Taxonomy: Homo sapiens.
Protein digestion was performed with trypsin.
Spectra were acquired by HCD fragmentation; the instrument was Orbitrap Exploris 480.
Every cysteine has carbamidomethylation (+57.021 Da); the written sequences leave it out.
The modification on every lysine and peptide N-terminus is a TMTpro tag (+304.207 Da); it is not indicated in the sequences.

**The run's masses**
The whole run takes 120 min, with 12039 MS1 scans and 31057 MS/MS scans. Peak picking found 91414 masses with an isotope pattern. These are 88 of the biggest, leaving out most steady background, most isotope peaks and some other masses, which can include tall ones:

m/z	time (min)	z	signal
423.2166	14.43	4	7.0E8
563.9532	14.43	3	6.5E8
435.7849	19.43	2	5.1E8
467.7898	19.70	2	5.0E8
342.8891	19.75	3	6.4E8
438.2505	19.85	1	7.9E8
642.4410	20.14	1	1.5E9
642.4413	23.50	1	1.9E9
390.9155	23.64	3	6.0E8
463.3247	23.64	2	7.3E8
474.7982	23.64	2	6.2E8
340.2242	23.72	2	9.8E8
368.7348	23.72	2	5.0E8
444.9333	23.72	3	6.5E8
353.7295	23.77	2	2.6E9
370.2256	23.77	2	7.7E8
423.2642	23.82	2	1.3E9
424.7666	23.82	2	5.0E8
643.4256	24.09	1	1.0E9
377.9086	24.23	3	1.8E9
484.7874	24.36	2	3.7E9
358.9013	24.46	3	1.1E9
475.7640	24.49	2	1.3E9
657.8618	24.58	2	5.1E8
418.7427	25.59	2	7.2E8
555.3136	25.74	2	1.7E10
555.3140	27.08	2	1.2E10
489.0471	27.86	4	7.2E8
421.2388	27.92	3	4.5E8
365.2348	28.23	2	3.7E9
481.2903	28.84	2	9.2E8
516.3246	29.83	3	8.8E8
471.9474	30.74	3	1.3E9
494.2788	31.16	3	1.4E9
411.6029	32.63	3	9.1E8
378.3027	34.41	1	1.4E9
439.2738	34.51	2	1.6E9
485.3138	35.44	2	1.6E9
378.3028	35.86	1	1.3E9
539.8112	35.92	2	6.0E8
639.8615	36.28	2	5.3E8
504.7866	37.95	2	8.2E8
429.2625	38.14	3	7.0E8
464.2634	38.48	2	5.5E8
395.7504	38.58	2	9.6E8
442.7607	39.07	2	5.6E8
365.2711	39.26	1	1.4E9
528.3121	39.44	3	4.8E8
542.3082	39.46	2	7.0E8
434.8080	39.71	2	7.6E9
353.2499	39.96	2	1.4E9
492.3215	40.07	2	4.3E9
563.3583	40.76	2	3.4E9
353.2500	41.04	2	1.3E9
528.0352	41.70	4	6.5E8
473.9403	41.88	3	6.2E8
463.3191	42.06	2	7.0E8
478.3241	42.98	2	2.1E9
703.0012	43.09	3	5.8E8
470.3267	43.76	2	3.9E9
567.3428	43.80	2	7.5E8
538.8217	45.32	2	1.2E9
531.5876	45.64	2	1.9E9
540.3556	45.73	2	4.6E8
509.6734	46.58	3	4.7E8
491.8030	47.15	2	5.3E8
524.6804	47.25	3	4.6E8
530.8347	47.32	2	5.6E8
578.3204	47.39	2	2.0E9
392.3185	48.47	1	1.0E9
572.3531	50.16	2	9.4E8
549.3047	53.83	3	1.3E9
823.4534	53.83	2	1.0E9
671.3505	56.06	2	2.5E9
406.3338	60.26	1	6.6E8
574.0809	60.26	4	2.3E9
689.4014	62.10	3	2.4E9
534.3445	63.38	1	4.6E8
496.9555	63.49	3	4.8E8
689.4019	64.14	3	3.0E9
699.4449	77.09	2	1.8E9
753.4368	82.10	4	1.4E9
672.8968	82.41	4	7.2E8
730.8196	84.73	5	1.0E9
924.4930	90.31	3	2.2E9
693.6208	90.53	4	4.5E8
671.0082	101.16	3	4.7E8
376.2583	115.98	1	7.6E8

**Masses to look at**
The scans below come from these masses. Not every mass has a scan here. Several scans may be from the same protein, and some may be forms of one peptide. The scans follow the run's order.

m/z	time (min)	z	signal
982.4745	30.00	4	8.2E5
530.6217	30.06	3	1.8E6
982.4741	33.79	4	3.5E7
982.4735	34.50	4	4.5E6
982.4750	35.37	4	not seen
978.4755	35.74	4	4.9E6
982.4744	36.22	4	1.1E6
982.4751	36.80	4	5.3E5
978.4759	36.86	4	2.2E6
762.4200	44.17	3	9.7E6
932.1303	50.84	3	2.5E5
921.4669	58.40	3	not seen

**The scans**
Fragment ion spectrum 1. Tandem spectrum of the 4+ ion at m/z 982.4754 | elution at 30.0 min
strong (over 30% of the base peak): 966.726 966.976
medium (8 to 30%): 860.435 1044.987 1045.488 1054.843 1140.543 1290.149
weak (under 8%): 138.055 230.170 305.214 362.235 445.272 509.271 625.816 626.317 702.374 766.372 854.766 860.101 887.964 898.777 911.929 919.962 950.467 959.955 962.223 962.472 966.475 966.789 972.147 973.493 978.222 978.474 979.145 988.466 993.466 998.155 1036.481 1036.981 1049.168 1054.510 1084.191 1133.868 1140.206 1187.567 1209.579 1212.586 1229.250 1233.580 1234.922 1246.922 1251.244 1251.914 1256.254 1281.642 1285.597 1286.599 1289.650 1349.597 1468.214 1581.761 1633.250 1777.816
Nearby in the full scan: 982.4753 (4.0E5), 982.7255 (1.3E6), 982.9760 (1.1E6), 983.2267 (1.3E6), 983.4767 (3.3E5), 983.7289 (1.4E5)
Sequence: GM(ox)P(ox)GSP(ox)GGPGSDGKP(ox)GPP(ox)GSQGESGRP(ox)GPP(ox)GPSGPR - unlikely, 30%
From: Collagen alpha-1(III) chain (COL3A1, P02461), if the peptide is right
Peak assignments: whole tag at 305.21 | b1 at 362.24 | b2-CH4SO at 445.27 | b2 at 509.27 | y13²⁺ at 625.82 | y13²⁺+i at 626.32 | b5-CH4SO at 702.37 | b5 at 766.37 | y24³⁺ at 860.10 | b14²⁺ at 919.96 | y10 at 950.47 | y20²⁺ at 959.96 | parent-CH4SO⁴⁺ at 966.48 | parent-NH3⁴⁺ at 978.22 | parent-NH3⁴⁺+i at 978.47 | y21²⁺ at 988.47 | b8 at 993.47 | y22-NH3²⁺ at 1036.48 | y22-NH3²⁺+i at 1036.98 | y22²⁺ at 1044.99 | y22²⁺+i at 1045.49 | y31³⁺ at 1054.51 | y34³⁺ at 1140.21 | y34³⁺+i at 1140.54 | b12-CH4SO at 1285.60 | b12-CH4SO+i at 1286.60 | y24²⁺ at 1289.65 | y24²⁺+i at 1290.15 | b12 at 1349.60

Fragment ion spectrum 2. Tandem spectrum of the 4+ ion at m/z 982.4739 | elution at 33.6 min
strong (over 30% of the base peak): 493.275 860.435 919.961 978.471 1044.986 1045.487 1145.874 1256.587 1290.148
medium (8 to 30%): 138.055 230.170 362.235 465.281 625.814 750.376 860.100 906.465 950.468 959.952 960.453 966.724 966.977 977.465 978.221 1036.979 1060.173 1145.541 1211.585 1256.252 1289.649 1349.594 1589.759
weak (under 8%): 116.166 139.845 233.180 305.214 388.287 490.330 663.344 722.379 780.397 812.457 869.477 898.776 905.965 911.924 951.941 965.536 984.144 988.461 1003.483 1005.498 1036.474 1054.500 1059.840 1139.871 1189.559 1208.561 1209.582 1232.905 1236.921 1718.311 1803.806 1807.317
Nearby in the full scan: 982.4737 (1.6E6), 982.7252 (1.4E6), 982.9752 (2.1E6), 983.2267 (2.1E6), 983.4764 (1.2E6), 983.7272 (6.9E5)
Sequence: GMP(ox)GSP(ox)GGP(ox)GSDGKP(ox)GPP(ox)GSQGESGRP(ox)GPP(ox)GPSGPR - possible, 40%
From: Collagen alpha-1(III) chain (COL3A1, P02461), if the peptide is right
Peak assignments: whole tag at 305.21 | b1 at 362.24 | a2 at 465.28 | b2 at 493.28 | y13²⁺ at 625.81 | b4 at 663.34 | a5 at 722.38 | b5 at 750.38 | y8 at 780.40 | y24³⁺ at 860.10 | y24³⁺+i at 860.44 | b14²⁺ at 919.96 | y10 at 950.47 | y20²⁺ at 959.95 | y20²⁺+i at 960.45 | b8 at 977.47 | parent-NH3⁴⁺ at 978.22 | parent-NH3⁴⁺+i at 978.47 | y28³⁺ at 984.14 | y21²⁺ at 988.46 | y22-NH3²⁺ at 1036.47 | y22-NH3²⁺+i at 1036.98 | y22²⁺ at 1044.99 | y22²⁺+i at 1045.49 | y31³⁺ at 1059.84 | y34³⁺ at 1145.54 | y34³⁺+i at 1145.87 | y24²⁺ at 1289.65 | y24²⁺+i at 1290.15 | b12 at 1349.59

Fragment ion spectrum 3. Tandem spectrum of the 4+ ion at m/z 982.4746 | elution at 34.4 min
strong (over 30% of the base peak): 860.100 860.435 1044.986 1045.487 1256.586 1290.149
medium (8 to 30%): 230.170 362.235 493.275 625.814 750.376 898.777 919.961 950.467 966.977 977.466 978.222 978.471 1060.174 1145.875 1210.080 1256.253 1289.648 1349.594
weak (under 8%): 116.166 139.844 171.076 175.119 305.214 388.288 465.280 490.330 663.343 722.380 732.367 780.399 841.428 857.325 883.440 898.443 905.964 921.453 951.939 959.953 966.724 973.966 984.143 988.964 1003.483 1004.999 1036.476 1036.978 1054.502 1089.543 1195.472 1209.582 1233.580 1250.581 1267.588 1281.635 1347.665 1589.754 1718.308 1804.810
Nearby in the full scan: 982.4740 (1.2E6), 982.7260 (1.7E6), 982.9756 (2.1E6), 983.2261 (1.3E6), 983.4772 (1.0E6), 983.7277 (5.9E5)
Sequence: GMP(ox)GSP(ox)GGP(ox)GSDGKP(ox)GPP(ox)GSQGESGRP(ox)GP(ox)PGPSGPR - possible, 40%
From: Collagen alpha-1(III) chain (COL3A1, P02461), if the peptide is right
Peak assignments: y1 at 175.12 | whole tag at 305.21 | b1 at 362.24 | a2 at 465.28 | b2 at 493.28 | y13²⁺ at 625.81 | b4 at 663.34 | a5 at 722.38 | b5-H2O at 732.37 | b5 at 750.38 | y8 at 780.40 | y24³⁺ at 860.10 | y24³⁺+i at 860.44 | y25³⁺ at 898.44 | y25³⁺+i at 898.78 | b14²⁺ at 919.96 | y10 at 950.47 | y20²⁺ at 959.95 | b8 at 977.47 | parent-NH3⁴⁺ at 978.22 | parent-NH3⁴⁺+i at 978.47 | y28³⁺ at 984.14 | b16²⁺ at 1005.00 | y22-NH3²⁺ at 1036.48 | y22-NH3²⁺+i at 1036.98 | y22²⁺ at 1044.99 | y22²⁺+i at 1045.49 | y11-NH3 at 1089.54 | y24²⁺ at 1289.65 | y24²⁺+i at 1290.15 | b12 at 1349.59 | y19-NH3 at 1804.81

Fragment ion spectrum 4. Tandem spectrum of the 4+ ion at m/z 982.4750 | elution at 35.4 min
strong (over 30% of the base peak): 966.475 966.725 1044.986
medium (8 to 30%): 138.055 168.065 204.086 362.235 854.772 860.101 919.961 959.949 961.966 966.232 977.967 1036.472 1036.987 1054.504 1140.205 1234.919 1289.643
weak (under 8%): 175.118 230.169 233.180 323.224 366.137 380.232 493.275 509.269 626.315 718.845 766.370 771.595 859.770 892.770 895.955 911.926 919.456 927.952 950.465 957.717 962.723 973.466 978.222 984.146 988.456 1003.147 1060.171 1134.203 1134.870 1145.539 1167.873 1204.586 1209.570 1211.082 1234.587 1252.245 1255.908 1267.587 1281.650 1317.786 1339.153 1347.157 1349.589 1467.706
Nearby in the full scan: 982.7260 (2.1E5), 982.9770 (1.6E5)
Sequence: GM(ox)P(ox)GSP(ox)GGPGSDGKP(ox)GPP(ox)GSQGESGRP(ox)GP(ox)PGPSGPR - unlikely, 15%; alternatively GM(ox)P(ox)GSP(ox)GGPGSDGKP(ox)GP(ox)PGSQGESGRP(ox)GPP(ox)GPSGPR - unlikely, 15%
From: Collagen alpha-1(III) chain (COL3A1, P02461), if the peptide is right
Peak assignments (top candidate): y1 at 175.12 | b1 at 362.24 | b2 at 509.27 | y15²⁺ at 718.85 | b5 at 766.37 | y24³⁺ at 860.10 | b14²⁺ at 919.96 | y10 at 950.47 | y20²⁺ at 959.95 | parent-CH4SO⁴⁺ at 966.48 | parent-CH4SO⁴⁺+i at 966.73 | parent-H2O⁴⁺ at 977.97 | parent-NH3⁴⁺ at 978.22 | y21²⁺ at 988.46 | y22-NH3²⁺ at 1036.47 | y22²⁺ at 1044.99 | y31³⁺ at 1054.50 | y34³⁺ at 1140.21 | y24²⁺ at 1289.64 | y25²⁺ at 1347.16 | b12 at 1349.59 | y28²⁺ at 1467.71

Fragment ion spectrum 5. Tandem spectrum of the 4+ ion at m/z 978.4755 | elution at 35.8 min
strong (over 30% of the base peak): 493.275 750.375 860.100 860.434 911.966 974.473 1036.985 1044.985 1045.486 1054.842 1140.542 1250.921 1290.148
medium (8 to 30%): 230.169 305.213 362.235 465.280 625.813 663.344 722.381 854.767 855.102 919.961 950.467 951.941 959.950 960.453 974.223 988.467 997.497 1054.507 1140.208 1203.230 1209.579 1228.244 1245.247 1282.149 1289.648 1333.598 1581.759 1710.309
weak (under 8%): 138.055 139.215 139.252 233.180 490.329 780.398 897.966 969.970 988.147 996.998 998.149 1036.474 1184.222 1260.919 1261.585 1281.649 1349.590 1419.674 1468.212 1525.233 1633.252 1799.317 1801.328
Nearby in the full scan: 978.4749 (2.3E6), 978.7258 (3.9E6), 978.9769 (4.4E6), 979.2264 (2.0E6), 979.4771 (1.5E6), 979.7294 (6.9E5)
Sequence: GMP(ox)GSP(ox)GGP(ox)GSDGKPGPP(ox)GSQGESGRP(ox)GPP(ox)GPSGPR - unlikely, 15%; alternatively GMP(ox)GSP(ox)GGPGSDGKP(ox)GPP(ox)GSQGESGRP(ox)GPP(ox)GPSGPR - unlikely, 10%; alternatively GMP(ox)GSPGGP(ox)GSDGKP(ox)GPP(ox)GSQGESGRP(ox)GPP(ox)GPSGPR - unlikely, 10%
From: Collagen alpha-1(III) chain (COL3A1, P02461), if the peptide is right
Peak assignments (top candidate): whole tag at 305.21 | b1 at 362.24 | a2 at 465.28 | b2 at 493.28 | y13²⁺ at 625.81 | b4 at 663.34 | a5 at 722.38 | b5 at 750.38 | y8 at 780.40 | y24³⁺ at 854.77 | y24³⁺+i at 855.10 | b14²⁺ at 919.96 | y10 at 950.47 | y20²⁺ at 959.95 | y20²⁺+i at 960.45 | parent-NH3⁴⁺ at 974.22 | parent-NH3⁴⁺+i at 974.47 | y21²⁺ at 988.47 | b16²⁺ at 997.00 | b16²⁺+i at 997.50 | y22²⁺ at 1036.99 | y31³⁺ at 1054.51 | y34³⁺ at 1140.21 | y24²⁺ at 1281.65 | y24²⁺+i at 1282.15 | b12 at 1349.59

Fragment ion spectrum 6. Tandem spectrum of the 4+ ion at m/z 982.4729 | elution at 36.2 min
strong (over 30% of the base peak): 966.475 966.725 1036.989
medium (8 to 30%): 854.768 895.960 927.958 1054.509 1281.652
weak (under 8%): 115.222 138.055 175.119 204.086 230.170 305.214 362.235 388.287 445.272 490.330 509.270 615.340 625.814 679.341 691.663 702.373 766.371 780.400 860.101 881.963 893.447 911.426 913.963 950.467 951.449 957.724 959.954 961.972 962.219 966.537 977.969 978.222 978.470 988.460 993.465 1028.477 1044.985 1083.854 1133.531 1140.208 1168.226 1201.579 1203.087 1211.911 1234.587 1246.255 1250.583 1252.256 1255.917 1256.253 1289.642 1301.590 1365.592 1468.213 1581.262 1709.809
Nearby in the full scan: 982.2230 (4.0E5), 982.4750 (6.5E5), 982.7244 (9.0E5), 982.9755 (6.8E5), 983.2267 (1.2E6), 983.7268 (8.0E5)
Sequence: GM(ox)P(ox)GSP(ox)GGP(ox)GSDGKPGPP(ox)GSQGESGRP(ox)GPP(ox)GPSGPR - unlikely, 35%
From: Collagen alpha-1(III) chain (COL3A1, P02461), if the peptide is right
Peak assignments: y1 at 175.12 | whole tag at 305.21 | b1 at 362.24 | b2-CH4SO at 445.27 | b2 at 509.27 | b4-CH4SO at 615.34 | y13²⁺ at 625.81 | b4 at 679.34 | y22³⁺ at 691.66 | b5-CH4SO at 702.37 | b5 at 766.37 | y8 at 780.40 | y24³⁺ at 854.77 | y19²⁺ at 911.43 | b14²⁺ at 927.96 | y10 at 950.47 | y20²⁺ at 959.95 | parent-CH4SO⁴⁺ at 966.48 | parent-CH4SO⁴⁺+i at 966.73 | parent-H2O⁴⁺ at 977.97 | parent-NH3⁴⁺ at 978.22 | parent-NH3⁴⁺+i at 978.47 | y21²⁺ at 988.46 | b8 at 993.47 | y22-NH3²⁺ at 1028.48 | y22²⁺ at 1036.99 | y31³⁺ at 1054.51 | y34³⁺ at 1140.21 | y24²⁺ at 1281.65 | b12-CH4SO at 1301.59 | b12 at 1365.59 | y31²⁺ at 1581.26 | y34²⁺ at 1709.81

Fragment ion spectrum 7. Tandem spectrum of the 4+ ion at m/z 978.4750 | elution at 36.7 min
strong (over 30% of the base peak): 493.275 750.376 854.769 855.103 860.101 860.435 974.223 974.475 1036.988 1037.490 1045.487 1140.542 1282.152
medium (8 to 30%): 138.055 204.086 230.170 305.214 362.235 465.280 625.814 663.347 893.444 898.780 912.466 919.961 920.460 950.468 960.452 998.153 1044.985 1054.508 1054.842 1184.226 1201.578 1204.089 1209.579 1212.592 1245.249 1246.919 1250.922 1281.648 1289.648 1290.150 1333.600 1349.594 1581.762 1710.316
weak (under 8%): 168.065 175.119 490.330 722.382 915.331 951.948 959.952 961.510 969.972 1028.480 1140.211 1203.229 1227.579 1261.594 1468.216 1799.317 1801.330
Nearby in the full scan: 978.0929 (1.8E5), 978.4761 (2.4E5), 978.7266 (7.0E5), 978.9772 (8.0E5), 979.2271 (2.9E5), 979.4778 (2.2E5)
Sequence: GMP(ox)GSP(ox)GGP(ox)GSDGKPGPP(ox)GSQGESGRP(ox)GP(ox)PGPSGPR - unlikely, 15%; alternatively GMP(ox)GSP(ox)GGP(ox)GSDGKPGP(ox)PGSQGESGRP(ox)GPP(ox)GPSGPR - unlikely, 15%; alternatively GMP(ox)GSP(ox)GGP(ox)GSDGKP(ox)GPPGSQGESGRP(ox)GP(ox)PGPSGPR - unlikely, 5%
From: Collagen alpha-1(III) chain (COL3A1, P02461), if the peptide is right
Peak assignments (top candidate): y1 at 175.12 | whole tag at 305.21 | b1 at 362.24 | a2 at 465.28 | b2 at 493.28 | y13²⁺ at 625.81 | b4 at 663.35 | a5 at 722.38 | b5 at 750.38 | y24³⁺ at 854.77 | y24³⁺+i at 855.10 | b14²⁺ at 919.96 | b14²⁺+i at 920.46 | y10 at 950.47 | y20²⁺ at 959.95 | y20²⁺+i at 960.45 | parent-NH3⁴⁺ at 974.22 | parent-NH3⁴⁺+i at 974.48 | y22-NH3²⁺ at 1028.48 | y22²⁺ at 1036.99 | y22²⁺+i at 1037.49 | y31³⁺ at 1054.51 | y31³⁺+i at 1054.84 | y34³⁺ at 1140.21 | y24²⁺ at 1281.65 | y24²⁺+i at 1282.15 | b12 at 1349.59

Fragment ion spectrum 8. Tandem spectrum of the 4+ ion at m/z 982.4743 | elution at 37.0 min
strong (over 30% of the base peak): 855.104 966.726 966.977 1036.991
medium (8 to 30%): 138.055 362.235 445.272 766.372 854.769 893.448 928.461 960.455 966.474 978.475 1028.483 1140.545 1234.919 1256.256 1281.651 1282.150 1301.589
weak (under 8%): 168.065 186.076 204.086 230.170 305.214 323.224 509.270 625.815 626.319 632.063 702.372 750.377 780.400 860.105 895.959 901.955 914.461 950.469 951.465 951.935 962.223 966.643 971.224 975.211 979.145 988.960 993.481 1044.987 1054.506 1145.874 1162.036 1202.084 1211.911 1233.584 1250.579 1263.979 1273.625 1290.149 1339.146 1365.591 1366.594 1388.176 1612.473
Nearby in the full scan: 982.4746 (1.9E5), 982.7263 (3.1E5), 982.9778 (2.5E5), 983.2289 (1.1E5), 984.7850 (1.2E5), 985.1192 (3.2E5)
Sequence: GM(ox)P(ox)GSP(ox)GGP(ox)GSDGKP(ox)GPPGSQGESGRP(ox)GPP(ox)GPSGPR - unlikely, 30%
From: Collagen alpha-1(III) chain (COL3A1, P02461), if the peptide is right
Peak assignments: whole tag at 305.21 | b1 at 362.24 | b2-CH4SO at 445.27 | b2 at 509.27 | y13²⁺ at 625.82 | y13²⁺+i at 626.32 | b5-CH4SO at 702.37 | b5 at 766.37 | y8 at 780.40 | y24³⁺ at 854.77 | y24³⁺+i at 855.10 | y10 at 950.47 | y10+i at 951.47 | parent-CH4SO⁴⁺ at 966.47 | y22-NH3²⁺ at 1028.48 | y22²⁺ at 1036.99 | y31³⁺ at 1054.51 | y24²⁺ at 1281.65 | y24²⁺+i at 1282.15 | b12-CH4SO at 1301.59 | b23²⁺ at 1339.15 | b12 at 1365.59 | b12+i at 1366.59

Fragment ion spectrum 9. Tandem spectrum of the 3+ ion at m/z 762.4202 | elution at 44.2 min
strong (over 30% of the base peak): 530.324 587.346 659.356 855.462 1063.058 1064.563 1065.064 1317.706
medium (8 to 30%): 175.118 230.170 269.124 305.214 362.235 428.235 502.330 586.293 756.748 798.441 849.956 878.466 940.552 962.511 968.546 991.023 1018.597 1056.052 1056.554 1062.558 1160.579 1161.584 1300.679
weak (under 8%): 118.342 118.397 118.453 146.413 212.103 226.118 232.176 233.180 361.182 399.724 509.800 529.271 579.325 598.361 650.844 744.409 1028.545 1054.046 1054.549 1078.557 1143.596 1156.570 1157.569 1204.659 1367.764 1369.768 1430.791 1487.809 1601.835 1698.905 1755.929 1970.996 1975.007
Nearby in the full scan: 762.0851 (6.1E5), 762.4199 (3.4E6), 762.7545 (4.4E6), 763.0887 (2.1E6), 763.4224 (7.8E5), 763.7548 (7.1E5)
Sequence: GPAGPNGIP(ox)GEKGPAGER - probable, 90%
From: Collagen alpha-1(III) chain (COL3A1, P02461)
Peak assignments: y1 at 175.12 | internal-PN at 212.10 | internal-PAG at 226.12 | internal-GPN at 269.12 | whole tag at 305.21 | y3 at 361.18 | b1 at 362.24 | a3 at 502.33 | y7²⁺ at 509.80 | y5 at 529.27 | b3 at 530.32 | y6 at 586.29 | b4 at 587.35 | y10-NH3²⁺ at 650.84 | y10²⁺ at 659.36 | y12²⁺ at 744.41 | parent-NH3³⁺ at 756.75 | b6 at 798.44 | y14²⁺ at 849.96 | b7 at 855.46 | y15²⁺ at 878.47 | a8 at 940.55 | y17²⁺ at 962.51 | b8 at 968.55 | y7 at 1018.60 | b9-NH3 at 1064.56 | y9 at 1204.66 | y10-NH3 at 1300.68 | y10 at 1317.71 | y11 at 1430.79 | y12 at 1487.81 | y14 at 1698.91 | y15 at 1755.93

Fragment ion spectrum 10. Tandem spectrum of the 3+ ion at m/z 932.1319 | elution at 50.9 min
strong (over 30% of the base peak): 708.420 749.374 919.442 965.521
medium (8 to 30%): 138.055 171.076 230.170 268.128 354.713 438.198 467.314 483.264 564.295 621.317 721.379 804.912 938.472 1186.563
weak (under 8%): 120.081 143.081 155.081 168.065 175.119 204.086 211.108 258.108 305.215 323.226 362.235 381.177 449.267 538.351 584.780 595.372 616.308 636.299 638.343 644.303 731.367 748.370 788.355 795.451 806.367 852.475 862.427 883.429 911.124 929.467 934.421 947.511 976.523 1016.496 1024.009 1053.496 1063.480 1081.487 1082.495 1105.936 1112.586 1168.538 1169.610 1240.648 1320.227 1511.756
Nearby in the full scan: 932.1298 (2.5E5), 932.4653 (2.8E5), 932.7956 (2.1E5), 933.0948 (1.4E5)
Sequence: unidentified

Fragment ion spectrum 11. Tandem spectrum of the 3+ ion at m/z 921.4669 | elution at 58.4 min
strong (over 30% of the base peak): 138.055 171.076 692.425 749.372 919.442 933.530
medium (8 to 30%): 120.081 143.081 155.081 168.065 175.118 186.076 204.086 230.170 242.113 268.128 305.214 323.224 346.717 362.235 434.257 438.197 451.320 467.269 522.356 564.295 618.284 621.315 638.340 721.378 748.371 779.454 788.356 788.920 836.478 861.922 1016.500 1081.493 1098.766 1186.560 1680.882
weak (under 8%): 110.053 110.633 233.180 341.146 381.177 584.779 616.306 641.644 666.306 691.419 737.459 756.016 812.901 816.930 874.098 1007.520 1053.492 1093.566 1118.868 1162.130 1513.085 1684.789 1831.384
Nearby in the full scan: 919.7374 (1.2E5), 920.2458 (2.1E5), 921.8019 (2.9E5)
Sequence: GSDGQP(ox)GPP(ox)GPP(ox)GTAGFPGSP(ox)GAK - likely, 70%
From: Collagen alpha-1(III) chain (COL3A1, P02461), if the peptide is right
Peak assignments: imm(F) at 120.08 | internal-P(ox)G-CO at 143.08 | internal-GP at 155.08 | internal-P(ox)G at 171.08 | internal-QP(ox) at 242.11 | internal-P(ox)GP at 268.13 | whole tag at 305.21 | y4²⁺ at 346.72 | b1 at 362.24 | internal-P(ox)GPP(ox) at 381.18 | internal-P(ox)GPP(ox)G at 438.20 | y1 at 451.32 | y7²⁺ at 467.27 | y2 at 522.36 | b3 at 564.30 | b4 at 621.32 | y4 at 692.43 | a5 at 721.38 | b5 at 749.37 | y5 at 779.45 | y14²⁺ at 788.92 | y6 at 836.48 | b7 at 919.44 | y7 at 933.53 | y19²⁺ at 1007.52 | b8 at 1016.50 | b10 at 1186.56

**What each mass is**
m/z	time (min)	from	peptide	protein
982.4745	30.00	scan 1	GM(ox)P(ox)GSP(ox)GGPGSDGKP(ox)GPP(ox)GSQGESGRP(ox)GPP(ox)GPSGPR (only a guess)	COL3A1, if the peptide is right
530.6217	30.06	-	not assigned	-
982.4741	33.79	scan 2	GMP(ox)GSP(ox)GGP(ox)GSDGKP(ox)GPP(ox)GSQGESGRP(ox)GPP(ox)GPSGPR (only a guess)	COL3A1, if the peptide is right
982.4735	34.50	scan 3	GMP(ox)GSP(ox)GGP(ox)GSDGKP(ox)GPP(ox)GSQGESGRP(ox)GP(ox)PGPSGPR (only a guess)	COL3A1, if the peptide is right
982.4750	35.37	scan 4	GM(ox)P(ox)GSP(ox)GGPGSDGKP(ox)GPP(ox)GSQGESGRP(ox)GP(ox)PGPSGPR (only a guess)	COL3A1, if the peptide is right
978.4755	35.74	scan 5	GMP(ox)GSP(ox)GGP(ox)GSDGKPGPP(ox)GSQGESGRP(ox)GPP(ox)GPSGPR (only a guess)	COL3A1, if the peptide is right
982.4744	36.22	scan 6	GM(ox)P(ox)GSP(ox)GGP(ox)GSDGKPGPP(ox)GSQGESGRP(ox)GPP(ox)GPSGPR (only a guess)	COL3A1, if the peptide is right
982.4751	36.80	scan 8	GM(ox)P(ox)GSP(ox)GGP(ox)GSDGKP(ox)GPPGSQGESGRP(ox)GPP(ox)GPSGPR (only a guess)	COL3A1, if the peptide is right
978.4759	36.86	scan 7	GMP(ox)GSP(ox)GGP(ox)GSDGKPGPP(ox)GSQGESGRP(ox)GP(ox)PGPSGPR (only a guess)	COL3A1, if the peptide is right
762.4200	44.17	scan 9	GPAGPNGIP(ox)GEKGPAGER	COL3A1
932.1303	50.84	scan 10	not assigned	-
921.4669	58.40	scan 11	GSDGQP(ox)GPP(ox)GPP(ox)GTAGFPGSP(ox)GAK (uncertain)	COL3A1, if the peptide is right